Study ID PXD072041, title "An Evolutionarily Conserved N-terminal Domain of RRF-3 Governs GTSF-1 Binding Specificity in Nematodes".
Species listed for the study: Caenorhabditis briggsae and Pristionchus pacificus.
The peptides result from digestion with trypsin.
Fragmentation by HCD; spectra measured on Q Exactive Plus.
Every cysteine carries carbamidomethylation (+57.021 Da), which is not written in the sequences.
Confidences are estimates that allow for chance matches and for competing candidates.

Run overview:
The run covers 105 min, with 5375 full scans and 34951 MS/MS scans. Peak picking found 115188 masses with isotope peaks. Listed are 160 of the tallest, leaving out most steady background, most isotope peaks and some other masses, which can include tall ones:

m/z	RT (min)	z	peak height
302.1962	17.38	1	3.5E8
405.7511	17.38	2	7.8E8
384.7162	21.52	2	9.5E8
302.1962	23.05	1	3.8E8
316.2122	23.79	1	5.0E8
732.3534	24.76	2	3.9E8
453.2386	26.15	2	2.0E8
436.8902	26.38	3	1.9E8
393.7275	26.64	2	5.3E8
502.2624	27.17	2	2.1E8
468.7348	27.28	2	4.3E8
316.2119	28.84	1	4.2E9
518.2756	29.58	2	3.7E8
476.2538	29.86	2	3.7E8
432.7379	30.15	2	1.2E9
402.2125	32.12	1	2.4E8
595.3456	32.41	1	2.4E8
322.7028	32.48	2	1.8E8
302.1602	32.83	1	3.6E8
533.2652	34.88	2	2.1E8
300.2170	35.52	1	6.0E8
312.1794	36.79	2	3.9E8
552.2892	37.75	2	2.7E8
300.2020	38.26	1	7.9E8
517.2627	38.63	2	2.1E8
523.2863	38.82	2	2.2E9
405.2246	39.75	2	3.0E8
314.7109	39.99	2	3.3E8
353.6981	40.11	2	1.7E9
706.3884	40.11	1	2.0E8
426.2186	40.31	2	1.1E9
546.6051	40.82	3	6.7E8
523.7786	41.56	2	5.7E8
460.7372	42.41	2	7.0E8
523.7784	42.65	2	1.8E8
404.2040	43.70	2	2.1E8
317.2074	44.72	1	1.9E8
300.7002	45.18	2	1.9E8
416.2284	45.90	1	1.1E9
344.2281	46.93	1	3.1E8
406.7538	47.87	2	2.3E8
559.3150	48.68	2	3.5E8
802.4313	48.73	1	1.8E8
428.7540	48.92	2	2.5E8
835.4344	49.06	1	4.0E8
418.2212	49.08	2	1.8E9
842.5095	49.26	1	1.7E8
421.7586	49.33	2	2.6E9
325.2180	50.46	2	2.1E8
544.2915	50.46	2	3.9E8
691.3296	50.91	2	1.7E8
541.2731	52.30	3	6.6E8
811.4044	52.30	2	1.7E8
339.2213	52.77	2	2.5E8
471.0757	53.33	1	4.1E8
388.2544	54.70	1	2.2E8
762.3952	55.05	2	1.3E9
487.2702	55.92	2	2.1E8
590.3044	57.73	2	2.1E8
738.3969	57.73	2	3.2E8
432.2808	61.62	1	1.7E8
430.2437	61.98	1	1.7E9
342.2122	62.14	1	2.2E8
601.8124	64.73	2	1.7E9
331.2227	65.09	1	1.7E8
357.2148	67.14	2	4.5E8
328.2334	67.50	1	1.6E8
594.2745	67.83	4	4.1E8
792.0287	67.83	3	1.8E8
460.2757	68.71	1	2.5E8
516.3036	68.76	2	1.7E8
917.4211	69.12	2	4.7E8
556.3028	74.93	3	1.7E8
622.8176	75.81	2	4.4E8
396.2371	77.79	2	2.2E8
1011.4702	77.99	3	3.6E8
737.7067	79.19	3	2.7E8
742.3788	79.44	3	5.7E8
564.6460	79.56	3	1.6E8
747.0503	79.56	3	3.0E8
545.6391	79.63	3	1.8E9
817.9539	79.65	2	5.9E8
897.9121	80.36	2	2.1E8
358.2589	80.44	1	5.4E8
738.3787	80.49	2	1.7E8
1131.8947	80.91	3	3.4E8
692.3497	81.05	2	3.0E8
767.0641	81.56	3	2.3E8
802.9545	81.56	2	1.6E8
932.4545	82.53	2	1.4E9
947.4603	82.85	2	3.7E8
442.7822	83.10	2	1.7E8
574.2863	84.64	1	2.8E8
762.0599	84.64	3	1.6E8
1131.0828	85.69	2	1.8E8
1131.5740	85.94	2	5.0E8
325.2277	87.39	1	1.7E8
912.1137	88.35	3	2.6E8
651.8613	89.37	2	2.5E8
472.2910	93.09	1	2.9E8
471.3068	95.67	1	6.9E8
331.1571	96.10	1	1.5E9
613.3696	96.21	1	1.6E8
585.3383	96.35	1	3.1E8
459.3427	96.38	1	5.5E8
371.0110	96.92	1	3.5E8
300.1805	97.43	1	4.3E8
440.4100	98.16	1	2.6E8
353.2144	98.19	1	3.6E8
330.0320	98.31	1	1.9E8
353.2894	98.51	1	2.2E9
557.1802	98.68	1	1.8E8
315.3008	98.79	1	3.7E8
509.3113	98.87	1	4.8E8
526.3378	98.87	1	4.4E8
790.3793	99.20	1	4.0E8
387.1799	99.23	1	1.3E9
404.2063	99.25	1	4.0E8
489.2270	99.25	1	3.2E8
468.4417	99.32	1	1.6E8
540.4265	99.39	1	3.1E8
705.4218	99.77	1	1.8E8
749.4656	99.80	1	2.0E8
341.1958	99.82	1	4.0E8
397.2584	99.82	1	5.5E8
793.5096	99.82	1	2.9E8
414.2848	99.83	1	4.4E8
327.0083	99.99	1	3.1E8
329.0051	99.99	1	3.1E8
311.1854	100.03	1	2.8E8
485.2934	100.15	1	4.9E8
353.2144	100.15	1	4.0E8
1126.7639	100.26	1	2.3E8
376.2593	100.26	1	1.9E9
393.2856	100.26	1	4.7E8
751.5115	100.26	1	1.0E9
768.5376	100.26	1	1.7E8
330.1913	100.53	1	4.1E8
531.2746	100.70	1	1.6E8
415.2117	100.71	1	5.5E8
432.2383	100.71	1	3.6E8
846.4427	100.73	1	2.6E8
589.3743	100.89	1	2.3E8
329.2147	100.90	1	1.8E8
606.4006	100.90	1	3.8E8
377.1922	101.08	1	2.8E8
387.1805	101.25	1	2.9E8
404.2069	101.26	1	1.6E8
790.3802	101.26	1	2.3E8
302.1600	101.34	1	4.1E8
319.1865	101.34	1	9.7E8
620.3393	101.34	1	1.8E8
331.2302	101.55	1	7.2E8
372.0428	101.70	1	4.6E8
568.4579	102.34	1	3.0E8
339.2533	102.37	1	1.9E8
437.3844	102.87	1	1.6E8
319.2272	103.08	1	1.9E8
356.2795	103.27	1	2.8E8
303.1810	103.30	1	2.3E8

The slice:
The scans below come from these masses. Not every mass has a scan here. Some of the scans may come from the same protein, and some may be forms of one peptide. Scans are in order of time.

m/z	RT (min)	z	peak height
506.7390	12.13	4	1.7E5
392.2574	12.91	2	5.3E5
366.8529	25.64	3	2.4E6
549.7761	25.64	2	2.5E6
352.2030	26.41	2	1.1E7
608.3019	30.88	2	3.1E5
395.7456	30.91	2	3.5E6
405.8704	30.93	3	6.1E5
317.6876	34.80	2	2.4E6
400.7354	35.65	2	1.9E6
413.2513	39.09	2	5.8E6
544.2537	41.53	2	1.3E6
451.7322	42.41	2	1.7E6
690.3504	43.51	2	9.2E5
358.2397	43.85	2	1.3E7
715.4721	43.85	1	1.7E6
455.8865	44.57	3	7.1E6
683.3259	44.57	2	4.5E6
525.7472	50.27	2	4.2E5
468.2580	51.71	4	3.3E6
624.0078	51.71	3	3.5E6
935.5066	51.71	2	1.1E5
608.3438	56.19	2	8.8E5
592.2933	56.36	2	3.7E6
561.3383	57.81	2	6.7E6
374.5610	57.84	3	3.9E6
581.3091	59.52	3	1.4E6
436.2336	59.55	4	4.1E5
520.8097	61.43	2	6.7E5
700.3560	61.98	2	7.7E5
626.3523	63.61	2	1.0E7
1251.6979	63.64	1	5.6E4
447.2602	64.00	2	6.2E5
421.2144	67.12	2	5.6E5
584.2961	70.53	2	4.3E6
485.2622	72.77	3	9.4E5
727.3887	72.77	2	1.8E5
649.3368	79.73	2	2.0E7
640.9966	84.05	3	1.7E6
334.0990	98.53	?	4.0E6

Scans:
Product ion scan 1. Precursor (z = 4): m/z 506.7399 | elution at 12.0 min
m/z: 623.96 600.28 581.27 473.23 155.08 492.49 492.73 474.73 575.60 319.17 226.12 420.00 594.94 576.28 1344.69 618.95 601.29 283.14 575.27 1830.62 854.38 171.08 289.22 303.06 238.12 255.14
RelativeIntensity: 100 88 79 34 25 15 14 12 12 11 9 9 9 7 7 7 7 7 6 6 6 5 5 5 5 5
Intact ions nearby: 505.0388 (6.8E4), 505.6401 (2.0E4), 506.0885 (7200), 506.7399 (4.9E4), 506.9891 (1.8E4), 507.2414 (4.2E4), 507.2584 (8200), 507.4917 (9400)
Ions assigned: none
ID: no reliable match

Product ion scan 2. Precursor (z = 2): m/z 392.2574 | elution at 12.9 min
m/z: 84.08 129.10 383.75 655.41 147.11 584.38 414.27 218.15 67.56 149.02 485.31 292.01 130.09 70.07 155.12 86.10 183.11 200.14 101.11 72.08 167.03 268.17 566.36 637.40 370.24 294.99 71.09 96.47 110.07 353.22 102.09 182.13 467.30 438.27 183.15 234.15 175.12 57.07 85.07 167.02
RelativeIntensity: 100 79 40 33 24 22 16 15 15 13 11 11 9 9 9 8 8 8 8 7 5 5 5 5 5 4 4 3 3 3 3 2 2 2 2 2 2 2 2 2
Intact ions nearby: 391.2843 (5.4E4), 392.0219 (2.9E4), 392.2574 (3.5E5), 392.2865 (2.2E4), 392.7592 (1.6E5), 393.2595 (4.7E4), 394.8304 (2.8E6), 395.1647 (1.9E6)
Ions assigned:
147.11 → y1
218.15 → y2
414.27 → y4
485.31 → y5
584.38 → y6
655.41 → y7
200.14 → b2
370.24 → b4
467.30 → b5
234.15 → b5 2+
566.36 → b6
637.40 → b7
129.10 → y1-H2O
130.09 → y1-NH3
182.13 → b2-H2O
183.11 → b2-NH3
353.22 → b4-NH3
101.11 → a1
383.75 → p-NH3 2+
268.17 → int. VAP
70.07 → imm. P
72.08 → imm. V
84.08 → imm. K-NH3
ID: KAVAPVAK
Match probability: 99%
Alternative assignments: none close
From: 60S ribosomal protein L6 (WBGene00096445, A0A2A6BA79, Pristionchus pacificus)

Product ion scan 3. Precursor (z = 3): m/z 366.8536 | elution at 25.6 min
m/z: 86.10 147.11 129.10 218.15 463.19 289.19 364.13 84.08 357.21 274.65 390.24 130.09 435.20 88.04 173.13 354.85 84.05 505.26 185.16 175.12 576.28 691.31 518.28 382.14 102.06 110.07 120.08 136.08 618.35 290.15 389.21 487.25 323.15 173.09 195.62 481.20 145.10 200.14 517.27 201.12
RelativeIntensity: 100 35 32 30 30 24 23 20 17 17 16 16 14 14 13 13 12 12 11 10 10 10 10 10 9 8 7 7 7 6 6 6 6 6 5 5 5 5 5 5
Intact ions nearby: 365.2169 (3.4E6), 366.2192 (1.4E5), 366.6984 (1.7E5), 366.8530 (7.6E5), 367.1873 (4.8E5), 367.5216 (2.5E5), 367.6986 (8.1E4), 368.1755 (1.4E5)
Ions assigned:
147.11 → y1
218.15 → y2
289.19 → y3
145.10 → y3 2+
390.24 → y4
195.62 → y4 2+
505.26 → y5
618.35 → y6
382.14 → b3
481.20 → b4
129.10 → y1-H2O
130.09 → y1-NH3
200.14 → y2-H2O
201.12 → y2-NH3
487.25 → y5-H2O
364.13 → b3-H2O
463.19 → b4-H2O
576.28 → b5-H2O
691.31 → b6-H2O
102.06 → a1
173.09 → int. TA
84.05 → imm. E-H2O
84.08 → imm. K-NH3
86.10 → imm. L/I
88.04 → imm. D
110.07 → imm. H
ID: EDHVLDTAAK
Match probability: 99%
Alternative assignments: none close
From: 60S ribosomal protein L6 (WBGene00096445, A0A2A6BA79, Pristionchus pacificus)

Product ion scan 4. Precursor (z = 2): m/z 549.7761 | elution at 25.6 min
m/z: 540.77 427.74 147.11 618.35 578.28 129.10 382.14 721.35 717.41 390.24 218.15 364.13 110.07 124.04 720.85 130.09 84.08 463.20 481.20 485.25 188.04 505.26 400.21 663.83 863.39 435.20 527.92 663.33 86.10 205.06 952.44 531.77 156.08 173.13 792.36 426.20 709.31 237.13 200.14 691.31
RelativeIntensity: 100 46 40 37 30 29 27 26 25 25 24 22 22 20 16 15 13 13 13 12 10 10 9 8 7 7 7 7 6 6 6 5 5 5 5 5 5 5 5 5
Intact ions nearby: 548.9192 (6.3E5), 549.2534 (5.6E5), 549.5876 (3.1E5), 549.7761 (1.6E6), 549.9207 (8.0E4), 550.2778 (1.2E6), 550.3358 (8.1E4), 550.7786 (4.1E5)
Same neutral mass as scan 3, at another charge and at about the same time. The peaks in common include scan 3's b3, b4, y1, y2, y4, y5 and y6.
Ions assigned:
147.11 → y1
218.15 → y2
390.24 → y4
505.26 → y5
618.35 → y6
717.41 → y7
427.74 → y8 2+
485.25 → y9 2+
382.14 → b3
481.20 → b4
709.31 → b6
952.44 → b9
129.10 → y1-H2O
130.09 → y1-NH3
200.14 → y2-H2O
364.13 → b3-H2O
463.20 → b4-H2O
691.31 → b6-H2O
792.36 → b7-H2O
863.39 → b8-H2O
540.77 → p-H2O 2+
237.13 → int. HV
84.08 → imm. K-NH3
86.10 → imm. L/I
110.07 → imm. H
ID: EDHVLDTAAK
Match probability: 99%
Alternative assignments: none close
From: 60S ribosomal protein L6 (WBGene00096445, A0A2A6BA79, Pristionchus pacificus)

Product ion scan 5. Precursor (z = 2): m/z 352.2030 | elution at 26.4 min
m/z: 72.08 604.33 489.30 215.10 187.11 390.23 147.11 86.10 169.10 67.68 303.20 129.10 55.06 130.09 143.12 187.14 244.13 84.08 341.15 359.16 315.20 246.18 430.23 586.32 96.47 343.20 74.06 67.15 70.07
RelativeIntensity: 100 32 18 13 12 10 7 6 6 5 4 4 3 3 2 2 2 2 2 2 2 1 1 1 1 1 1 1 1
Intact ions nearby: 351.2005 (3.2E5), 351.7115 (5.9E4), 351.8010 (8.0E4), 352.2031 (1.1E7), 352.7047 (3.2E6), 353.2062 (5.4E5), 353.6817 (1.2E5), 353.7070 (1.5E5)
Ions assigned:
147.11 → y1
246.18 → y2
303.20 → y3
390.23 → y4
489.30 → y5
604.33 → y6
215.10 → b2
129.10 → y1-H2O
130.09 → y1-NH3
586.32 → y6-H2O
187.11 → a2
343.20 → p-H2O 2+
244.13 → int. VSG
359.16 → int. DVSG
72.08 → imm. V
84.08 → imm. K-NH3
ID: VDVSGVK
Match probability: 99%
Alternative assignments: none close
From: 60S ribosomal protein L6 (WBGene00096445, A0A2A6BA79, Pristionchus pacificus)

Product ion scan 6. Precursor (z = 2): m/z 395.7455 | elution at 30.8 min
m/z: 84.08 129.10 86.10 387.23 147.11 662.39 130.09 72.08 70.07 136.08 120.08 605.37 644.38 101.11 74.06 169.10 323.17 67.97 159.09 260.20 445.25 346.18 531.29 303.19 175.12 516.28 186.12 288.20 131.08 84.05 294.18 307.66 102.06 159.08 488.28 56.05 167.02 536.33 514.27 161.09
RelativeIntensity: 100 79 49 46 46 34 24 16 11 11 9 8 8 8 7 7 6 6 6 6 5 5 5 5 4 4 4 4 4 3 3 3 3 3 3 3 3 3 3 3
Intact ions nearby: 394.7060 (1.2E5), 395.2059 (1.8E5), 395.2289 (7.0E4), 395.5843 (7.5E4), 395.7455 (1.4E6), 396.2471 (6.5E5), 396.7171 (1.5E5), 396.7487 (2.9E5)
Ions assigned:
147.11 → y1
260.20 → y2
605.37 → y5
303.19 → y5 2+
662.39 → y6
186.12 → b2
531.29 → b5
644.38 → b6
129.10 → y1-H2O
130.09 → y1-NH3
294.18 → y5-H2O 2+
169.10 → b2-NH3
514.27 → b5-NH3
101.11 → a1
387.23 → p-NH3 2+
70.07 → imm. P
74.06 → imm. T
84.08 → imm. K-NH3
86.10 → imm. L/I
120.08 → imm. F
ID: KGPTFLK
Match probability: 90%
Alternative assignments: none close
From: 60S ribosomal protein L6 (WBGene00096445, A0A2A6BA79, Pristionchus pacificus)

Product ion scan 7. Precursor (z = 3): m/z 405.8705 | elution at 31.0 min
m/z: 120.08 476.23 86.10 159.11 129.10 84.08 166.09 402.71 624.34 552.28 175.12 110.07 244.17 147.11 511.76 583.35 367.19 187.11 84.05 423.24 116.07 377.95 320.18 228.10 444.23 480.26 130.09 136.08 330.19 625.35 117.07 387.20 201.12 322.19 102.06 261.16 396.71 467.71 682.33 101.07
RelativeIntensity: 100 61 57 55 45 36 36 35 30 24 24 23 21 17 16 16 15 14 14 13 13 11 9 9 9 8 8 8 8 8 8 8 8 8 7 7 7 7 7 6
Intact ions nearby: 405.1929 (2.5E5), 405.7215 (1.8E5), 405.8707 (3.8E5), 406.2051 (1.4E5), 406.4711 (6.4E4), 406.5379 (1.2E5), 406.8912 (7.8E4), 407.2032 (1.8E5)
Ions assigned:
166.09 → y1
367.19 → b6 2+
402.71 → b7 2+
476.23 → b8 2+
467.71 → b8-NH3 2+
84.05 → imm. Q-NH3
84.08 → imm. K-NH3
101.07 → imm. Q
110.07 → imm. H
120.08 → imm. F
ID: KNQQPHAM[+15.9949]VF
Match probability: 70%
Alternative assignments: none close
From: 60S ribosomal protein L6 (WBGene00096445, A0A2A6BA79, Pristionchus pacificus), if the peptide is right

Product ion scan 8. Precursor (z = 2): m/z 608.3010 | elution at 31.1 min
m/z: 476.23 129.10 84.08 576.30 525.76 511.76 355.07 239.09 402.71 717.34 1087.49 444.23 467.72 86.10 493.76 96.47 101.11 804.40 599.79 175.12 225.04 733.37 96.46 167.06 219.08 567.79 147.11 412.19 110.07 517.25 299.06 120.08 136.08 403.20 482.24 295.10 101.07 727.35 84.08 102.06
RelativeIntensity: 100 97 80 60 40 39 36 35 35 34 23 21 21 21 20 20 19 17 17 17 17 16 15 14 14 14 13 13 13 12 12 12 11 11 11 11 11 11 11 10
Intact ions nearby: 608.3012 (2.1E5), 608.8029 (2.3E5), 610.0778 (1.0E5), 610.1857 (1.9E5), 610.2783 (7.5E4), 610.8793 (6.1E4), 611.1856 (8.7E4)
Ions assigned:
412.19 → y3
717.34 → y6
1087.49 → y9
733.37 → b6
804.40 → b7
402.71 → b7 2+
476.23 → b8 2+
525.76 → b9 2+
482.24 → b4-NH3
467.72 → b8-NH3 2+
517.25 → b9-NH3 2+
101.11 → a1
576.30 → p-CH4SO 2+
599.79 → p-NH3 2+
84.08 → imm. K-NH3
101.07 → imm. Q
110.07 → imm. H
120.08 → imm. F
ID: KNQQPHAM[+15.9949]VF
Match probability: 80%
Alternative assignments: none close
From: 60S ribosomal protein L6 (WBGene00096445, A0A2A6BA79, Pristionchus pacificus), if the peptide is right

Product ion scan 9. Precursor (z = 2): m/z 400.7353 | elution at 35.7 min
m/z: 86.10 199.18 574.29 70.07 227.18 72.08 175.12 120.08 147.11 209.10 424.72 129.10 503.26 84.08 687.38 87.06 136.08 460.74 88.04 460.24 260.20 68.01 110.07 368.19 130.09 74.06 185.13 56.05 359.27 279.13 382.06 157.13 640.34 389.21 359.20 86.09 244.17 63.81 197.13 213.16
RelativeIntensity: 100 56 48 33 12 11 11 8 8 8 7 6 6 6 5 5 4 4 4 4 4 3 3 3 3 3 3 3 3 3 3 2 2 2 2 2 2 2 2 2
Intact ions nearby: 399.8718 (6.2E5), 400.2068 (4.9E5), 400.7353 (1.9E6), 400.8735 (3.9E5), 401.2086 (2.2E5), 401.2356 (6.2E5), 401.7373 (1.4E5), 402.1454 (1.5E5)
Ions assigned:
175.12 → y1
389.21 → y3
503.26 → y4
574.29 → y5
687.38 → y6
227.18 → b2
279.13 → y5-NH3 2+
199.18 → a2
157.13 → int. IA-CO
185.13 → int. IA
72.08 → imm. V
86.10 → imm. L/I
87.06 → imm. N
88.04 → imm. D
ID: LIANVDR
Match probability: 80%
Alternative assignments: none close
From: Peptidase (WBGene00284006, A0A8R1Z4V3, Pristionchus pacificus), if the peptide is right

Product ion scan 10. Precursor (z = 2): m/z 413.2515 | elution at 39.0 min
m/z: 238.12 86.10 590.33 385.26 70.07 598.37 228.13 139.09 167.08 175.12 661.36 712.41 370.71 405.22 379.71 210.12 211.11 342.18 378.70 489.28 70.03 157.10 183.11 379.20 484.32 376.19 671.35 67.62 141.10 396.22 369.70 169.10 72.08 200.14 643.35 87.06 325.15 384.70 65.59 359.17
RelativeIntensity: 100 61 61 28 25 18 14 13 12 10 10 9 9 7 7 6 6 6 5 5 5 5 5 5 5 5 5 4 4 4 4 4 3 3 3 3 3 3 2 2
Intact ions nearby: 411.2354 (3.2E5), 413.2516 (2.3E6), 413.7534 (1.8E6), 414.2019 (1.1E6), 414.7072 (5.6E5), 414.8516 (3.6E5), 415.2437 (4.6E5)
Ions assigned:
175.12 → y1
385.26 → y3
484.32 → y4
598.37 → y5
712.41 → y6
228.13 → b2
342.18 → b3
210.12 → b2-H2O
211.11 → b2-NH3
325.15 → b3-NH3
200.14 → a2
70.07 → imm. P
72.08 → imm. V
86.10 → imm. L/I
87.06 → imm. N
ID: LNNVPLR
Match probability: 99%
Alternative assignments: none close
From: 60S ribosomal protein L6 (WBGene00096445, A0A2A6BA79, Pristionchus pacificus)

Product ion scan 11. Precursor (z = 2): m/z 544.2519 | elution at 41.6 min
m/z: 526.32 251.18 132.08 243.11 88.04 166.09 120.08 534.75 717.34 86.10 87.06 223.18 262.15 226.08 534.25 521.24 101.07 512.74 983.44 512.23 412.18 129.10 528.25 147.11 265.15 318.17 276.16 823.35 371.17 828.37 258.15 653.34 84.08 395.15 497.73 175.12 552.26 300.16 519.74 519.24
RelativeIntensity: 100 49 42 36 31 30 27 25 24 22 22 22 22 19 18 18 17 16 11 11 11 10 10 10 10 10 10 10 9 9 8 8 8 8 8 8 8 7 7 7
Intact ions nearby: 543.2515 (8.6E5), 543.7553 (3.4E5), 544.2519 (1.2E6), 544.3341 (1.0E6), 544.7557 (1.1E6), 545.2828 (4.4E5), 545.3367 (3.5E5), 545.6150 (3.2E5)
Ions assigned:
166.09 → y1
265.15 → y2
717.34 → y6
243.11 → b2
371.17 → b3
823.35 → b7
412.18 → b7 2+
653.34 → y6-CH4SO
828.37 → y7-NH3
226.08 → b2-NH3
87.06 → a1
552.26 → int. PHAM[+15.9949]V
101.07 → imm. Q
120.08 → imm. F
ID: NQQPHAM[+15.9949]VF
Match probability: 98%
Alternative assignments: none close
From: 60S ribosomal protein L6 (WBGene00096445, A0A2A6BA79, Pristionchus pacificus)

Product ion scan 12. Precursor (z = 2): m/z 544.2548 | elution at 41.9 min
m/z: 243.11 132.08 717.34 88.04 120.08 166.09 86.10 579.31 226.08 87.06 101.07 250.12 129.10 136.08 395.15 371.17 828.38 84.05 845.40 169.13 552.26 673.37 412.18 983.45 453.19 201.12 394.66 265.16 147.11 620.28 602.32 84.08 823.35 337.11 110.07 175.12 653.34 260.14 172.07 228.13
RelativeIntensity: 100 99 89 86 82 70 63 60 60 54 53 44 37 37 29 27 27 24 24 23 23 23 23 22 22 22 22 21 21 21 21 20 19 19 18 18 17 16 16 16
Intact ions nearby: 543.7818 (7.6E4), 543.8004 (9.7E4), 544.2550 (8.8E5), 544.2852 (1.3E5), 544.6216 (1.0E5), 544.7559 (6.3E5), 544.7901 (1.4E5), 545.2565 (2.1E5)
The same precursor as scan 11 and at about the same time. Shared peaks include that scan's b2, b3, b7, b7 2+, y1, y2 and y6.
Ions assigned:
166.09 → y1
265.16 → y2
620.28 → y5
717.34 → y6
845.40 → y7
243.11 → b2
371.17 → b3
823.35 → b7
412.18 → b7 2+
653.34 → y6-CH4SO
828.38 → y7-NH3
226.08 → b2-NH3
87.06 → a1
453.19 → int. PHAM[+15.9949]
552.26 → int. PHAM[+15.9949]V
84.05 → imm. Q-NH3
101.07 → imm. Q
110.07 → imm. H
120.08 → imm. F
ID: NQQPHAM[+15.9949]VF
Match probability: 99%
Alternative assignments: none close
From: 60S ribosomal protein L6 (WBGene00096445, A0A2A6BA79, Pristionchus pacificus)

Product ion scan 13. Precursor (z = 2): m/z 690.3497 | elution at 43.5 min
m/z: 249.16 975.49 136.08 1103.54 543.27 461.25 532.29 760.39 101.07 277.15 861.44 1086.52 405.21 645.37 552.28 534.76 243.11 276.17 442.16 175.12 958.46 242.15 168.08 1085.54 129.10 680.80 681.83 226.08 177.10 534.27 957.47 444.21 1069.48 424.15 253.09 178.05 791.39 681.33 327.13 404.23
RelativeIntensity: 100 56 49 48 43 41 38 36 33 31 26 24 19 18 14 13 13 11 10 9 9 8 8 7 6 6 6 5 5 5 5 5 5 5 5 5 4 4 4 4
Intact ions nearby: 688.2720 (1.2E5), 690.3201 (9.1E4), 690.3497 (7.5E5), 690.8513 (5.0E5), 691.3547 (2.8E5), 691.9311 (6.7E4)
Ions assigned:
175.12 → y1
276.17 → y2
404.23 → y3
461.25 → y4
532.29 → y5
645.37 → y6
760.39 → y7
861.44 → y8
975.49 → y9
1103.54 → y10
552.28 → y10 2+
277.15 → b2
405.21 → b3
1085.54 → y10-H2O
543.27 → y10-H2O 2+
958.46 → b9-H2O
1086.52 → b10-H2O
249.16 → a2
681.83 → p-NH3 2+
242.15 → int. IQ
243.11 → int. QN
444.21 → int. NTDL
101.07 → imm. Q
136.08 → imm. Y
ID: YIQNTDLAGQTR
Match probability: 99%
Alternative assignments: none close
From: Peptidase (WBGene00284006, A0A8R1Z4V3, Pristionchus pacificus)

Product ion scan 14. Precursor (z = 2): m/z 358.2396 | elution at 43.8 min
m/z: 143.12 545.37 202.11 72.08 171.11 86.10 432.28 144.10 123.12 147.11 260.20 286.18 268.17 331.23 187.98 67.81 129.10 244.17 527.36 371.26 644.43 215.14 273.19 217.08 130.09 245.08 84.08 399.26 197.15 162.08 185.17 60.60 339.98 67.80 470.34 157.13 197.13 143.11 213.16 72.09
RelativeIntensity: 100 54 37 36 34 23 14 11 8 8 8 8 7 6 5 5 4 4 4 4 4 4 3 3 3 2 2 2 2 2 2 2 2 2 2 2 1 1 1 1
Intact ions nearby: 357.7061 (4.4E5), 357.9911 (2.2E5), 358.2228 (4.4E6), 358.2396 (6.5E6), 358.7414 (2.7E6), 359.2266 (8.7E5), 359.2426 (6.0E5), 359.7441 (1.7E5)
Ions assigned:
147.11 → y1
260.20 → y2
331.23 → y3
432.28 → y4
545.37 → y5
273.19 → y5 2+
644.43 → y6
171.11 → b2
129.10 → y1-H2O
130.09 → y1-NH3
527.36 → y5-H2O
143.12 → a2
185.17 → int. VL-CO
197.13 → int. LT-H2O
213.16 → int. VL
215.14 → int. LT
268.17 → int. LTA-H2O
286.18 → int. LTA
399.26 → int. LTAI
72.08 → imm. V
84.08 → imm. K-NH3
86.10 → imm. L/I
ID: AVLTAIK
Match probability: 99%
Alternative assignments: none close
From: 60S ribosomal protein L6 (WBGene00096445, A0A2A6BA79, Pristionchus pacificus)

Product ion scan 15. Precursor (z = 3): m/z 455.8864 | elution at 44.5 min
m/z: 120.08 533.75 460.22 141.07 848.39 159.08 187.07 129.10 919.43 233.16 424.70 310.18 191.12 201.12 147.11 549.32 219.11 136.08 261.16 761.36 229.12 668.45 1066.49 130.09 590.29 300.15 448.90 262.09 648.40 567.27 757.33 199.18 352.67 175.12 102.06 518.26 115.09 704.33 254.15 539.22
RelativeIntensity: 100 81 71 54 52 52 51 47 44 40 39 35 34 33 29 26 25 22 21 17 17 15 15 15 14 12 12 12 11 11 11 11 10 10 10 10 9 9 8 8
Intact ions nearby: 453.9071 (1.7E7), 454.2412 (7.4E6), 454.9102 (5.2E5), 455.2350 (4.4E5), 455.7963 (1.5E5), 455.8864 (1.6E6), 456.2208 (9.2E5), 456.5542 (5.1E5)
Ions assigned:
147.11 → y1
310.18 → y2
567.27 → y4
704.33 → y5
352.67 → y5 2+
761.36 → y6
848.39 → y7
424.70 → y7 2+
919.43 → y8
460.22 → y8 2+
1066.49 → y9
533.75 → y9 2+
590.29 → y10 2+
187.07 → b2
300.15 → b3
518.26 → b5
129.10 → y1-H2O
130.09 → y1-NH3
159.08 → a2
191.12 → int. FA-CO
201.12 → int. DI-CO
219.11 → int. FA
229.12 → int. DI
233.16 → int. IF-CO
261.16 → int. IF
102.06 → imm. E
120.08 → imm. F
136.08 → imm. Y
ID: ADIFASGHQEYK
Match probability: 99%
Alternative assignments: none close
From: 60S ribosomal protein L6 (WBGene00096445, A0A2A6BA79, Pristionchus pacificus)

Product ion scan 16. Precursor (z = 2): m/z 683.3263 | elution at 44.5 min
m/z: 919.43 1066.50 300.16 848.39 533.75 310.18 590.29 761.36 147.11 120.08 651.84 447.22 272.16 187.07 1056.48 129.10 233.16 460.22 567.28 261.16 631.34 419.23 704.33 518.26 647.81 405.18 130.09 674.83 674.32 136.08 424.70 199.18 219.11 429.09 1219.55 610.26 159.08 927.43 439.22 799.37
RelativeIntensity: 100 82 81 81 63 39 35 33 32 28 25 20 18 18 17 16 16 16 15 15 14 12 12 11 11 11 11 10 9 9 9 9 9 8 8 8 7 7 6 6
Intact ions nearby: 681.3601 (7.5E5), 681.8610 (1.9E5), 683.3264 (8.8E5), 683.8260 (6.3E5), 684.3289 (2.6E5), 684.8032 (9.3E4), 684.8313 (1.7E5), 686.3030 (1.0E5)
Same neutral mass as scan 15, at another charge and at about the same time. The peaks in common include that scan's y6, y7, y7 2+, y8, y8 2+, y9, y9 2+ and y10 2+.
Ions assigned:
147.11 → y1
310.18 → y2
439.22 → y3
567.28 → y4
704.33 → y5
761.36 → y6
848.39 → y7
424.70 → y7 2+
919.43 → y8
460.22 → y8 2+
1066.50 → y9
533.75 → y9 2+
590.29 → y10 2+
647.81 → y11 2+
187.07 → b2
300.16 → b3
447.22 → b4
518.26 → b5
799.37 → b8
927.43 → b9
1056.48 → b10
1219.55 → b11
129.10 → y1-H2O
130.09 → y1-NH3
159.08 → a2
272.16 → a3
419.23 → a4
674.32 → p-H2O 2+
219.11 → int. FA
233.16 → int. IF-CO
261.16 → int. IF
120.08 → imm. F
136.08 → imm. Y
674.83 → p-H2O 2+ isotope
ID: ADIFASGHQEYK
Match probability: 99%
Alternative assignments: none close
From: 60S ribosomal protein L6 (WBGene00096445, A0A2A6BA79, Pristionchus pacificus)

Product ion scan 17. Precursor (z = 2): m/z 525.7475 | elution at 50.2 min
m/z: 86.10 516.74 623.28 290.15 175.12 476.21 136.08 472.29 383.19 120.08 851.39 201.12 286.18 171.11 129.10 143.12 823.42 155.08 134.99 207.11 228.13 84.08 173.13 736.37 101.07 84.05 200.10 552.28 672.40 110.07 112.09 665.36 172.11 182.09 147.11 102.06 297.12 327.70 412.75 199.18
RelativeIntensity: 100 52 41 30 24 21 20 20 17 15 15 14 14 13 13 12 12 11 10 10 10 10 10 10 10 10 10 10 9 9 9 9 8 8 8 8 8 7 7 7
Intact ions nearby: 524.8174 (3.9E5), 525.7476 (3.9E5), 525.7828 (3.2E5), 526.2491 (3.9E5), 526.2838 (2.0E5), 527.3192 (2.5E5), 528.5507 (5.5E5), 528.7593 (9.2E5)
Ions assigned:
175.12 → y1
290.15 → y2
476.21 → y4
623.28 → y5
736.37 → y6
851.39 → y7
200.10 → b2
182.09 → b2-H2O
297.12 → b3-H2O
101.07 → a1
172.11 → a2
516.74 → p-H2O 2+
84.05 → imm. Q-NH3
86.10 → imm. L/I
112.09 → imm. R-NH3
120.08 → imm. F
ID: QADIFADDR
Match probability: 99%
Alternative assignments: none close
From: Large ribosomal subunit protein mL44 (WBGene00102745, A0A2A6BW06, Pristionchus pacificus)

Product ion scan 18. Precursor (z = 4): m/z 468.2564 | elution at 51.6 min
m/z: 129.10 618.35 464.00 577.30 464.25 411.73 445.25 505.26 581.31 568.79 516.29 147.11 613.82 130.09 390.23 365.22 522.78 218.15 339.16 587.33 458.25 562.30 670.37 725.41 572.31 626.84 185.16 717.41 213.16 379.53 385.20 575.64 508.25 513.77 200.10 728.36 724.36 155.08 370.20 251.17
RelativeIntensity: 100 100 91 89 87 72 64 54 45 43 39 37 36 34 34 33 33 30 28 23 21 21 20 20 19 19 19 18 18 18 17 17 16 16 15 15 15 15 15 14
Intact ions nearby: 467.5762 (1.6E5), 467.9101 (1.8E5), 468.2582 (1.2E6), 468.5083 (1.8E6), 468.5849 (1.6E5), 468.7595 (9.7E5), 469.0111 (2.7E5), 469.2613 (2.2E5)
Compared with scan 3, the neutral mass is about 771.46 Da heavier. Recurring here: scan 3's y1, y2, y4, y5 and y6.
Ions assigned:
147.11 → y1
218.15 → y2
390.23 → y4
505.26 → y5
618.35 → y6
717.41 → y7
613.82 → y11 2+
670.37 → y12 2+
562.30 → y15 3+
581.31 → y16 3+
577.30 → b10 2+
385.20 → b10 3+
626.84 → b11 2+
129.10 → y1-H2O
130.09 → y1-NH3
568.79 → b10-NH3 2+
464.00 → p-NH3 4+
155.08 → int. GP
185.16 → int. VL-CO
213.16 → int. VL
464.25 → p-NH3 4+ isotope
ID: KGPTFLKEDHVLDTAAK
Match probability: 99%
Alternative assignments: none close
From: 60S ribosomal protein L6 (WBGene00096445, A0A2A6BA79, Pristionchus pacificus)

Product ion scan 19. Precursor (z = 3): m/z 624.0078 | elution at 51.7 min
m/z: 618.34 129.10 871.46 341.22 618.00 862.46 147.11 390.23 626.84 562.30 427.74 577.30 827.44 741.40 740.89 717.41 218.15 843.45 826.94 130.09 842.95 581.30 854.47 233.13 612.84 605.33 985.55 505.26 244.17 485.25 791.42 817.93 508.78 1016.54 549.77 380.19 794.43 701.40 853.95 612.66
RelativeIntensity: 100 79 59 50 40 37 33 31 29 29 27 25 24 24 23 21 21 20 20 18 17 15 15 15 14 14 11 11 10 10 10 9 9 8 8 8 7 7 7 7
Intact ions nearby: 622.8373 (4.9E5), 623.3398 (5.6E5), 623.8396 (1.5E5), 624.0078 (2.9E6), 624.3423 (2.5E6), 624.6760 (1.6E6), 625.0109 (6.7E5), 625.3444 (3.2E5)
The same neutral mass as scan 18, in a different charge state and at about the same time. Recurring here: scan 18's b10 2+, b11 2+, y1, y2, y4, y5, y7 and y15 3+.
Ions assigned:
147.11 → y1
218.15 → y2
390.23 → y4
505.26 → y5
717.41 → y7
854.47 → y8
427.74 → y8 2+
485.25 → y9 2+
549.77 → y10 2+
794.43 → y14 2+
842.95 → y15 2+
562.30 → y15 3+
871.46 → y16 2+
1016.54 → b9
508.78 → b9 2+
577.30 → b10 2+
626.84 → b11 2+
740.89 → b13 2+
791.42 → b14 2+
826.94 → b15 2+
862.46 → b16 2+
129.10 → y1-H2O
130.09 → y1-NH3
817.93 → b15-H2O 2+
618.00 → p-H2O 3+
741.40 → b13 2+ isotope
827.44 → b15 2+ isotope
843.45 → y15 2+ isotope
ID: KGPTFLKEDHVLDTAAK
Match probability: 99%
Alternative assignments: none close
From: 60S ribosomal protein L6 (WBGene00096445, A0A2A6BA79, Pristionchus pacificus)

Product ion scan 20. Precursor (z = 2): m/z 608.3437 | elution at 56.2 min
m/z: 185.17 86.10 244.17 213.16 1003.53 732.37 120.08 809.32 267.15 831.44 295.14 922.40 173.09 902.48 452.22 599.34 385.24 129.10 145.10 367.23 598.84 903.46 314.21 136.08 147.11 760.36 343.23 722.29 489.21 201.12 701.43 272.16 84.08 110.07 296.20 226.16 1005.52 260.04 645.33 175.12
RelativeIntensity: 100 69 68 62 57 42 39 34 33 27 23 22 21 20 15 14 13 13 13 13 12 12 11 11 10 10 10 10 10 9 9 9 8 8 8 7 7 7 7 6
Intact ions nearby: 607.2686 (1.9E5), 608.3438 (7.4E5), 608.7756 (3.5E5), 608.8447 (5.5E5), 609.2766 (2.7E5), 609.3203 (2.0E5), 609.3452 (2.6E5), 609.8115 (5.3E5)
Ions assigned:
147.11 → y1
244.17 → y2
343.23 → y3
645.33 → y6
732.37 → y7
831.44 → y8
902.48 → y9
1003.53 → y10
213.16 → b2
314.21 → b3
385.24 → b4
129.10 → y1-H2O
226.16 → y2-H2O
296.20 → b3-H2O
367.23 → b4-H2O
185.17 → a2
599.34 → p-H2O 2+
145.10 → int. TA-CO
173.09 → int. TA
201.12 → int. VT
272.16 → int. VTA
84.08 → imm. K-NH3
86.10 → imm. L/I
ID: LVTAVSCAAVPK
Match probability: 99%
Alternative assignments: none close
From: Large ribosomal subunit protein mL44 (WBGene00102745, A0A2A6BW06, Pristionchus pacificus)

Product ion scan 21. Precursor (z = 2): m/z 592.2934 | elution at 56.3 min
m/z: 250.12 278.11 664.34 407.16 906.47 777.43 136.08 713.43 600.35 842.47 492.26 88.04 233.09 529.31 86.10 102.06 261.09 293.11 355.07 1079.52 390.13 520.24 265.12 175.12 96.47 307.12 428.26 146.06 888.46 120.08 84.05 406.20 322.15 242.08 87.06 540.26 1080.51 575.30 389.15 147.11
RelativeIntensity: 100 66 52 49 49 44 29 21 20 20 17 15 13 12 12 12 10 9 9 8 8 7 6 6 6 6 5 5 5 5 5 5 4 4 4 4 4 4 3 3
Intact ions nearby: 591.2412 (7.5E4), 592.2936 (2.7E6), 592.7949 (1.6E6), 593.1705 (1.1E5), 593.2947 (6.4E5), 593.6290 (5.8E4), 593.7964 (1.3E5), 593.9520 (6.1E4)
Ions assigned:
175.12 → y1
322.15 → y2
492.26 → y4
664.34 → y6
777.43 → y7
906.47 → y8
278.11 → b2
407.16 → b3
520.24 → b4
428.26 → y4-CH4SO
529.31 → y5-CH4SO
575.30 → y5-H2O
600.35 → y6-CH4SO
713.43 → y7-CH4SO
842.47 → y8-CH4SO
888.46 → y8-H2O
261.09 → b2-NH3
389.15 → b3-H2O
390.13 → b3-NH3
87.06 → a1
250.12 → a2
265.12 → int. YE-CO
293.11 → int. YE
406.20 → int. YEL
84.05 → imm. E-H2O
86.10 → imm. L/I
102.06 → imm. E
136.08 → imm. Y
ID: NYELATGIM[+15.9949]R
Match probability: 99%
Alternative assignments: none close
From: 60S ribosomal protein L6 (WBGene00096445, A0A2A6BA79, Pristionchus pacificus)

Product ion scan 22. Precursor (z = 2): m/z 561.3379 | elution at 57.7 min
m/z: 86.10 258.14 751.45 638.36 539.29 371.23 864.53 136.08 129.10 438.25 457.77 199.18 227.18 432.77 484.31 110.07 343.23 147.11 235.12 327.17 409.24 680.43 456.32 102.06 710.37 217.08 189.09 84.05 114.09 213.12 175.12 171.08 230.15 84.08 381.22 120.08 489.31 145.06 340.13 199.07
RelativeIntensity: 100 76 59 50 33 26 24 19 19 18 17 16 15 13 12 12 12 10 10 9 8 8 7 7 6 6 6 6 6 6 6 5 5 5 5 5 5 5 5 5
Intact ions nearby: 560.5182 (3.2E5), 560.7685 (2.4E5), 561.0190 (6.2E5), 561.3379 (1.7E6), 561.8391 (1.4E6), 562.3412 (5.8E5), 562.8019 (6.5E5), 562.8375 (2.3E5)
Ions assigned:
147.11 → y1
381.22 → y3
438.25 → y4
539.29 → y5
638.36 → y6
751.45 → y7
864.53 → y8
432.77 → y8 2+
489.31 → y9 2+
145.06 → b2
258.14 → b3
371.23 → b4
484.31 → b5
129.10 → y1-H2O
230.15 → a3
343.23 → a4
456.32 → a5
199.18 → int. LL-CO
227.18 → int. LL
235.12 → int. PH
84.08 → imm. K-NH3
86.10 → imm. L/I
110.07 → imm. H
ID: SGLLLVTGPHK
Match probability: 99%
Alternative assignments: none close
From: 60S ribosomal protein L6 (WBGene00096445, A0A2A6BA79, Pristionchus pacificus)

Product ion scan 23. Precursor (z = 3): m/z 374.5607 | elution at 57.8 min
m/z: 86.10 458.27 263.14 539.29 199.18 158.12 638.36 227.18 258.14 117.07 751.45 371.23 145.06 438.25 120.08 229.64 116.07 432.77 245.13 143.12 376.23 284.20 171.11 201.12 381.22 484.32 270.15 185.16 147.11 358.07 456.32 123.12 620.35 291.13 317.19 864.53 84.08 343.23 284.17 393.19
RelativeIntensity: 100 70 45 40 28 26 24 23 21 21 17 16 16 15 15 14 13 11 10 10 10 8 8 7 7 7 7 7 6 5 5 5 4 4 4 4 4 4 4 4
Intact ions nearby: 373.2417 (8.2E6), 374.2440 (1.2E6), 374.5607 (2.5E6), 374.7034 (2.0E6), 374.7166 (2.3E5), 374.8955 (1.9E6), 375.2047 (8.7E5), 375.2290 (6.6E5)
The same neutral mass as scan 22, at another charge and at about the same time. Recurring here: scan 22's y1, y3, y4, y5, y6, y7, y8 and y8 2+.
Ions assigned:
147.11 → y1
284.17 → y2
381.22 → y3
438.25 → y4
539.29 → y5
270.15 → y5 2+
638.36 → y6
751.45 → y7
376.23 → y7 2+
864.53 → y8
432.77 → y8 2+
145.06 → b2
258.14 → b3
371.23 → b4
484.32 → b5
620.35 → y6-H2O
117.07 → a2
343.23 → a4
456.32 → a5
143.12 → int. GL-CO
171.11 → int. GL
199.18 → int. LL-CO
201.12 → int. VT
227.18 → int. LL
284.20 → int. GLL
393.19 → int. TGPH
84.08 → imm. K-NH3
86.10 → imm. L/I
ID: SGLLLVTGPHK
Match probability: 99%
Alternative assignments: none close
From: 60S ribosomal protein L6 (WBGene00096445, A0A2A6BA79, Pristionchus pacificus)

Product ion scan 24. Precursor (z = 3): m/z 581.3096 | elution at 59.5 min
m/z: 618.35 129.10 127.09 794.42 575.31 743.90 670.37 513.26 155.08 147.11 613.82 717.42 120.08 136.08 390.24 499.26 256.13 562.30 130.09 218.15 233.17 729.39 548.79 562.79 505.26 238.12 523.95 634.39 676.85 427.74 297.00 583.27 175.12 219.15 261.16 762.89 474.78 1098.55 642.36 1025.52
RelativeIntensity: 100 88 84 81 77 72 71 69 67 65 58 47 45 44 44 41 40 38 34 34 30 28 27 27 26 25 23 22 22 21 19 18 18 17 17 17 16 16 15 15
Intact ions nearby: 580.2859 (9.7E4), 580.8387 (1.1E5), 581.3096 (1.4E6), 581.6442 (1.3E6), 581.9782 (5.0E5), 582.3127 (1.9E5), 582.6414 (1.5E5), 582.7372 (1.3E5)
Against scan 18, the neutral mass is about 128.09 Da lighter. Shared peaks include that scan's y2, y4, y5, y6, y7, y11 2+, y12 2+ and y15 3+. Moved by the same mass, divided by the ion's charge: that scan's b10 2+ to 513.26 (b9 2+ here), b11 2+ to 562.79 (b10 2+ here).
Ions assigned:
147.11 → y1
218.15 → y2
390.24 → y4
505.26 → y5
618.35 → y6
717.42 → y7
427.74 → y8 2+
1098.55 → y10
613.82 → y11 2+
670.37 → y12 2+
743.90 → y13 2+
794.42 → y14 2+
562.30 → y15 3+
155.08 → b2
256.13 → b3
513.26 → b9 2+
562.79 → b10 2+
676.85 → b12 2+
762.89 → b14 2+
129.10 → y1-H2O
130.09 → y1-NH3
238.12 → b3-H2O
127.09 → a2
575.31 → p-H2O 3+
233.17 → int. FL-CO
261.16 → int. FL
120.08 → imm. F
ID: GPTFLKEDHVLDTAAK
Match probability: 99%
Alternative assignments: none close
From: 60S ribosomal protein L6 (WBGene00096445, A0A2A6BA79, Pristionchus pacificus)

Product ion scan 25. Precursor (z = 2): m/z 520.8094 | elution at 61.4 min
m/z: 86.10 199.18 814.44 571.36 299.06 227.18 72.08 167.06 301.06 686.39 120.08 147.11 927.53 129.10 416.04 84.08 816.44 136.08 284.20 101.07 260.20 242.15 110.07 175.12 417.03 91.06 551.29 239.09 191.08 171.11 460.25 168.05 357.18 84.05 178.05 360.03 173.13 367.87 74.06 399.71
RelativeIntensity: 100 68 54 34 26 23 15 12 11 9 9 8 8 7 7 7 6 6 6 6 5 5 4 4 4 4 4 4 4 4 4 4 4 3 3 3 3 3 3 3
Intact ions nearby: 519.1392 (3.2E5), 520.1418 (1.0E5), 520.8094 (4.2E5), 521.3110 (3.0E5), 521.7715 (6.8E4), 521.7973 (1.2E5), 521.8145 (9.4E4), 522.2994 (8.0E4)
Ions assigned:
175.12 → y1
571.36 → y5
686.39 → y6
814.44 → y8
927.53 → y9
227.18 → b2
284.20 → b3
199.18 → a2
171.11 → int. LG
242.15 → int. LGA
357.18 → int. LGAD
72.08 → imm. V
86.10 → imm. L/I
ID: ILGADPVISR
Match probability: 99%
Alternative assignments: none close
From: Large ribosomal subunit protein mL44 (WBGene00102745, A0A2A6BW06, Pristionchus pacificus)

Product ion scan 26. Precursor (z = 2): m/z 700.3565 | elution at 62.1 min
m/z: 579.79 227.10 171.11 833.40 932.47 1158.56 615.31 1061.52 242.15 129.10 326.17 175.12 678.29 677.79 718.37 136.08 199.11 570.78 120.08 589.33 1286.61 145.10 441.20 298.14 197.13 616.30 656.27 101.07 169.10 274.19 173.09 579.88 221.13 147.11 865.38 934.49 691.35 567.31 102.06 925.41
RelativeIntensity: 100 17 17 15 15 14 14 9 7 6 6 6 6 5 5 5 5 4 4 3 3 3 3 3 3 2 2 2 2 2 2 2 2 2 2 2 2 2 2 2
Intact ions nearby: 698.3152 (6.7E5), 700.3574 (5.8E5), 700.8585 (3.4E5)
Ions assigned:
175.12 → y1
274.19 → y2
589.33 → y5
718.37 → y6
833.40 → y7
932.47 → y8
1061.52 → y9
1158.56 → y10
579.79 → y10 2+
615.31 → y11 2+
1286.61 → y12
171.11 → b2
242.15 → b3
567.31 → b6
570.78 → y10-H2O 2+
691.35 → p-H2O 2+
169.10 → int. AP
199.11 → int. PE-CO
227.10 → int. PE
298.14 → int. APE
326.17 → int. PEV
441.20 → int. PEVD
102.06 → imm. E
ID: LGAPEVDESEVVR
Match probability: 99%
Alternative assignments: none close
From: Large ribosomal subunit protein mL44 (WBGene00102745, A0A2A6BW06, Pristionchus pacificus)

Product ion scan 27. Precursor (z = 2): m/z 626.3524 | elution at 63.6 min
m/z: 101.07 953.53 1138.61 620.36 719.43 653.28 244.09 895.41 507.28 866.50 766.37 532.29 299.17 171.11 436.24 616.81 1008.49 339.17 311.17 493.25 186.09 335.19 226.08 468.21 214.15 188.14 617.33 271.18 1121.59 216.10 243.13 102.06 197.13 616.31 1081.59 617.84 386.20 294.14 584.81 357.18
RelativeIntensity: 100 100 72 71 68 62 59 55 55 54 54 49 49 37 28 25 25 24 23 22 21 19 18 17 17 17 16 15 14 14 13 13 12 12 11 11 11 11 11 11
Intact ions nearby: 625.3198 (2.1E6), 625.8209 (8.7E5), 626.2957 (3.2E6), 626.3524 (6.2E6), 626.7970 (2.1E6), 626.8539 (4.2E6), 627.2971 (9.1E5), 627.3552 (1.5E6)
Ions assigned:
335.19 → y3
436.24 → y4
507.28 → y5
620.36 → y6
719.43 → y7
866.50 → y8
953.53 → y9
1081.59 → y10
1138.61 → y11
171.11 → b2
299.17 → b3
386.20 → b4
532.29 → y10-H2O 2+
1121.59 → y11-NH3
271.18 → a3
617.84 → p-NH3 2+
186.09 → int. GQ
216.10 → int. QS
101.07 → imm. Q
ID: IGQSFVIATSTK
Match probability: 99%
Alternative assignments: none close
From: 60S ribosomal protein L6 (WBGene00096445, A0A2A6BA79, Pristionchus pacificus)
Further peaks fit a co-eluting peptide: ENIEICGNFR (2+), giving b2 244.09, b3 357.18, y4 493.25, y5 653.28, y6 766.37, y7 895.41, y8 1008.49

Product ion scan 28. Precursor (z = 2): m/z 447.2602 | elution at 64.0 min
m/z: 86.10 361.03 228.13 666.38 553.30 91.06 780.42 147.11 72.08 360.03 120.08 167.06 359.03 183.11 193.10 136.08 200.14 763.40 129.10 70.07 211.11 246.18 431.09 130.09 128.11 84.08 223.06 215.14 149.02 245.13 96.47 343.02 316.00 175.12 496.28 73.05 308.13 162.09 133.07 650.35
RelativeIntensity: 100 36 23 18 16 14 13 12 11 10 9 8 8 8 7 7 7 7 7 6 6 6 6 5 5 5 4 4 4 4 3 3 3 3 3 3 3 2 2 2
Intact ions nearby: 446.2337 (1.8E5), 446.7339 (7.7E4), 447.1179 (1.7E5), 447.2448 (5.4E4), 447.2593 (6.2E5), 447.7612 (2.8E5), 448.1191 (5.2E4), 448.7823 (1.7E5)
Ions assigned:
147.11 → y1
246.18 → y2
496.28 → y4
553.30 → y5
666.38 → y6
780.42 → y7
228.13 → b2
129.10 → y1-H2O
130.09 → y1-NH3
763.40 → y7-NH3
211.11 → b2-NH3
200.14 → a2
308.13 → int. GSY
72.08 → imm. V
84.08 → imm. K-NH3
86.10 → imm. L/I
136.08 → imm. Y
ID: LNLGSYVK
Match probability: 99%
Alternative assignments: none close
From: Peptidase (WBGene00284006, A0A8R1Z4V3, Pristionchus pacificus)

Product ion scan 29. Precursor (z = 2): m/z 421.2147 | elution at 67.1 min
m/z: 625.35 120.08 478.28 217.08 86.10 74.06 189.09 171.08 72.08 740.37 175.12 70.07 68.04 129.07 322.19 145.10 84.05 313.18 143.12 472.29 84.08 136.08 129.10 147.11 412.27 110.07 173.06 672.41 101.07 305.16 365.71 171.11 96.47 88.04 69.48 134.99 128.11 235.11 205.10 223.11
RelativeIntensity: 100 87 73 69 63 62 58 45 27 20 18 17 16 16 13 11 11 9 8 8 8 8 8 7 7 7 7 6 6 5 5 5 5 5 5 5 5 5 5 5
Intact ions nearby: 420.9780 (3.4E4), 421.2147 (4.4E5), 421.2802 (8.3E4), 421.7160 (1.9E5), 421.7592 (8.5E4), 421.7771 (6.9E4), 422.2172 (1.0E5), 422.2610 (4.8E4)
Ions assigned:
175.12 → y1
322.19 → y2
478.28 → y4
625.35 → y5
313.18 → y5 2+
740.37 → y6
217.08 → b2
305.16 → y2-NH3
74.06 → a1
189.09 → a2
205.10 → int. FG
72.08 → imm. V
88.04 → imm. D
120.08 → imm. F
ID: TDFGVFR
Match probability: 98%
Alternative assignments: none close
From: Large ribosomal subunit protein mL44 (WBGene00102745, A0A2A6BW06, Pristionchus pacificus)

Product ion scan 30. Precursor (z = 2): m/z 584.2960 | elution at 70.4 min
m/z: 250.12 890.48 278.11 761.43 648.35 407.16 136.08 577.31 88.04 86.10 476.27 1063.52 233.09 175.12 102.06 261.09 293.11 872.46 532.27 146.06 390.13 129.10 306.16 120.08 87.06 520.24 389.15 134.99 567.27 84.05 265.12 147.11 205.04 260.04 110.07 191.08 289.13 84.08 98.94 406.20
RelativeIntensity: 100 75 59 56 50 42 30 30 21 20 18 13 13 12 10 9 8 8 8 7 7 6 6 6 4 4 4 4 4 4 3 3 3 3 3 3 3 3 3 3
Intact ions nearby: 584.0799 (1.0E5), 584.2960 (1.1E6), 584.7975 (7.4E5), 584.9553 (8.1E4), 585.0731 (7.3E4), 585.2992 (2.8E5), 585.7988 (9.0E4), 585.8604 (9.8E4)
Relative to scan 21, the neutral mass is about 15.99 Da lighter. The peaks in common include that scan's b2, b3, b4 and y1. Moved by the same mass: that scan's y2 to 306.16, y4 to 476.27, y6 to 648.35, y7 to 761.43, y8 to 890.48.
Ions assigned:
175.12 → y1
306.16 → y2
476.27 → y4
577.31 → y5
648.35 → y6
761.43 → y7
890.48 → y8
278.11 → b2
407.16 → b3
520.24 → b4
289.13 → y2-NH3
872.46 → y8-H2O
261.09 → b2-NH3
389.15 → b3-H2O
390.13 → b3-NH3
87.06 → a1
250.12 → a2
265.12 → int. YE-CO
293.11 → int. YE
406.20 → int. YEL
84.05 → imm. E-H2O
86.10 → imm. L/I
102.06 → imm. E
136.08 → imm. Y
ID: NYELATGIMR
Match probability: 99%
Alternative assignments: none close
From: 60S ribosomal protein L6 (WBGene00096445, A0A2A6BA79, Pristionchus pacificus)

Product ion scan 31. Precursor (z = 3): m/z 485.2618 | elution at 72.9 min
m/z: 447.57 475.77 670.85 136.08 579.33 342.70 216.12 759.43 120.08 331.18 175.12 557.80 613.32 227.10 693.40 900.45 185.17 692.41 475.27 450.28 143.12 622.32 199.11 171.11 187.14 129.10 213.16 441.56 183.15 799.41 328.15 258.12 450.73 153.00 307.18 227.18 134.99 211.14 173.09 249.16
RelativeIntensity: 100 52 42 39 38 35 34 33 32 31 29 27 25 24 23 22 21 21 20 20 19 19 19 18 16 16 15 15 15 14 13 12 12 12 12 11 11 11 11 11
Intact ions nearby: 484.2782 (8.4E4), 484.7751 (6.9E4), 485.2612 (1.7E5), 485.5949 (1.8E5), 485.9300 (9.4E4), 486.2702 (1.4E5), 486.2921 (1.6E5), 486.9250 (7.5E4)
Ions assigned:
175.12 → y1
450.28 → y3
307.18 → y4 2+
342.70 → y5 2+
799.41 → y6
900.45 → y7
450.73 → y7 2+
557.80 → y9 2+
622.32 → y10 2+
670.85 → y11 2+
447.57 → y11 3+
211.14 → b2
613.32 → y10-H2O 2+
183.15 → a2
328.15 → int. PET
120.08 → imm. F
136.08 → imm. Y
ID: LPETLTDAYFKR
Match probability: 99%
Alternative assignments: none close
From: 60S ribosomal protein L6 (WBGene00096445, A0A2A6BA79, Pristionchus pacificus)

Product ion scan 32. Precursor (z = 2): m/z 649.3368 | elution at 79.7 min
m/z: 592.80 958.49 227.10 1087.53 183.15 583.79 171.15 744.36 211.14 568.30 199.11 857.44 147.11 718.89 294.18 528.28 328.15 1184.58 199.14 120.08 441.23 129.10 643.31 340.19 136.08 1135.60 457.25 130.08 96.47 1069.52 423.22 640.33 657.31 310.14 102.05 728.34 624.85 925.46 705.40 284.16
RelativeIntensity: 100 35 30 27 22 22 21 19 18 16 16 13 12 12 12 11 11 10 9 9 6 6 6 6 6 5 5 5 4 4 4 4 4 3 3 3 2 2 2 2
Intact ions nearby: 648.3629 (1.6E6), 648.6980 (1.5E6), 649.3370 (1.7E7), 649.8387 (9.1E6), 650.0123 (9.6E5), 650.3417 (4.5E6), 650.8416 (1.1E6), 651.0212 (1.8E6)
Relative to scan 31, this peptide measures about 156.10 Da lighter. Recurring here: scan 31's b2. Moved by the same mass, divided by the ion's charge: that scan's y3 to 294.18 (y2 here), y6 to 643.31 (y5 here), y7 to 744.36 (y6 here), y11 2+ to 592.80 (y10 2+ here).
Ions assigned:
147.11 → y1
294.18 → y2
457.25 → y3
528.28 → y4
643.31 → y5
744.36 → y6
857.44 → y7
958.49 → y8
1087.53 → y9
1184.58 → y10
592.80 → y10 2+
211.14 → b2
340.19 → b3
441.23 → b4
129.10 → y1-H2O
130.08 → y1-NH3
1069.52 → y9-H2O
583.79 → y10-H2O 2+
423.22 → b4-H2O
183.15 → a2
640.33 → p-H2O 2+
199.11 → int. PE-CO
227.10 → int. PE
310.14 → int. PET-H2O
328.15 → int. PET
657.31 → int. PETLTD
102.05 → imm. E
120.08 → imm. F
136.08 → imm. Y
ID: LPETLTDAYFK
Match probability: 99%
Alternative assignments: none close
From: 60S ribosomal protein L6 (WBGene00096445, A0A2A6BA79, Pristionchus pacificus)

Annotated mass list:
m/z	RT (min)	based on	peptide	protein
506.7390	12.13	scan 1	unlabelled	-
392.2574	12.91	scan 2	KAVAPVAK	60S ribosomal protein L6 (A0A2A6BA79)
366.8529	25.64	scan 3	EDHVLDTAAK	60S ribosomal protein L6 (A0A2A6BA79)
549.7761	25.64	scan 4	EDHVLDTAAK	60S ribosomal protein L6 (A0A2A6BA79)
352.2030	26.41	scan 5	VDVSGVK	60S ribosomal protein L6 (A0A2A6BA79)
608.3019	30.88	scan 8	KNQQPHAM[+15.9949]VF (uncertain)	60S ribosomal protein L6 (A0A2A6BA79), if the peptide is right
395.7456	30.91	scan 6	KGPTFLK	60S ribosomal protein L6 (A0A2A6BA79)
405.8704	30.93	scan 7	KNQQPHAM[+15.9949]VF (uncertain)	60S ribosomal protein L6 (A0A2A6BA79), if the peptide is right
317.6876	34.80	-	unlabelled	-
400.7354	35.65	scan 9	LIANVDR (uncertain)	Peptidase (A0A8R1Z4V3), if the peptide is right
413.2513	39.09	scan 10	LNNVPLR	60S ribosomal protein L6 (A0A2A6BA79)
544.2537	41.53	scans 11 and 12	NQQPHAM[+15.9949]VF	60S ribosomal protein L6 (A0A2A6BA79)
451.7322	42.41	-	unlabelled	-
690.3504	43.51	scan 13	YIQNTDLAGQTR	Peptidase (A0A8R1Z4V3)
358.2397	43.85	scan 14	AVLTAIK	60S ribosomal protein L6 (A0A2A6BA79)
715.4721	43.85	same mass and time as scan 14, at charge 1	AVLTAIK	60S ribosomal protein L6 (A0A2A6BA79)
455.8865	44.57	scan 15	ADIFASGHQEYK	60S ribosomal protein L6 (A0A2A6BA79)
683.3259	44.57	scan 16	ADIFASGHQEYK	60S ribosomal protein L6 (A0A2A6BA79)
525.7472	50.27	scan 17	QADIFADDR	Large ribosomal subunit protein mL44 (A0A2A6BW06)
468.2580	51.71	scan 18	KGPTFLKEDHVLDTAAK	60S ribosomal protein L6 (A0A2A6BA79)
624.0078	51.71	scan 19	KGPTFLKEDHVLDTAAK	60S ribosomal protein L6 (A0A2A6BA79)
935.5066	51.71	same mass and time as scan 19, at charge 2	KGPTFLKEDHVLDTAAK	60S ribosomal protein L6 (A0A2A6BA79)
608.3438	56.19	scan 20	LVTAVSCAAVPK	Large ribosomal subunit protein mL44 (A0A2A6BW06)
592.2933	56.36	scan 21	NYELATGIM[+15.9949]R	60S ribosomal protein L6 (A0A2A6BA79)
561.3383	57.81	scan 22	SGLLLVTGPHK	60S ribosomal protein L6 (A0A2A6BA79)
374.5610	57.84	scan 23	SGLLLVTGPHK	60S ribosomal protein L6 (A0A2A6BA79)
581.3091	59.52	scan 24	GPTFLKEDHVLDTAAK	60S ribosomal protein L6 (A0A2A6BA79)
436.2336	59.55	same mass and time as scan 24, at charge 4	GPTFLKEDHVLDTAAK	60S ribosomal protein L6 (A0A2A6BA79)
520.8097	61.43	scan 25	ILGADPVISR	Large ribosomal subunit protein mL44 (A0A2A6BW06)
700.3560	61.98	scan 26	LGAPEVDESEVVR	Large ribosomal subunit protein mL44 (A0A2A6BW06)
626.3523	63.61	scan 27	IGQSFVIATSTK	60S ribosomal protein L6 (A0A2A6BA79)
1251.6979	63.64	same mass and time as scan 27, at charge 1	IGQSFVIATSTK	60S ribosomal protein L6 (A0A2A6BA79)
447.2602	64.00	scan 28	LNLGSYVK	Peptidase (A0A8R1Z4V3)
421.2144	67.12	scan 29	TDFGVFR	Large ribosomal subunit protein mL44 (A0A2A6BW06)
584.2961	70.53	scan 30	NYELATGIMR	60S ribosomal protein L6 (A0A2A6BA79)
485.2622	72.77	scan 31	LPETLTDAYFKR	60S ribosomal protein L6 (A0A2A6BA79)
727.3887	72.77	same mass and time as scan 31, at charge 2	LPETLTDAYFKR	60S ribosomal protein L6 (A0A2A6BA79)
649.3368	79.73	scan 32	LPETLTDAYFK	60S ribosomal protein L6 (A0A2A6BA79)
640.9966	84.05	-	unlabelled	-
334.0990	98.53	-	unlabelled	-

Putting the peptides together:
- Scans 2, 3, 4, 5, 6, 10, 11, 12, 14, 15, 16, 18, 19, 21, 22, 23, 24, 27, 30, 31 and 32: 15 peptides of 60S ribosomal protein L6 (WBGene00096445, A0A2A6BA79, Pristionchus pacificus). These scans cover residues 16-25, 48-55, 76-92, 133-150, 152-182, 194-205, 220-226 and 247-255 of its 255 residues. Scans 7 and 8 may belong here too.
- Scans 13 and 28: 2 peptides of Peptidase (WBGene00284006, A0A8R1Z4V3, Pristionchus pacificus). These scans cover residues 103-114 and 343-350 of its 835 residues. Scan 9 may belong here too.
- Scans 17, 20, 25, 26 and 29: 5 peptides of Large ribosomal subunit protein mL44 (WBGene00102745, A0A2A6BW06, Pristionchus pacificus). These scans cover residues 42-51, 221-229, 466-477, 597-603 and 631-643 of its 959 residues.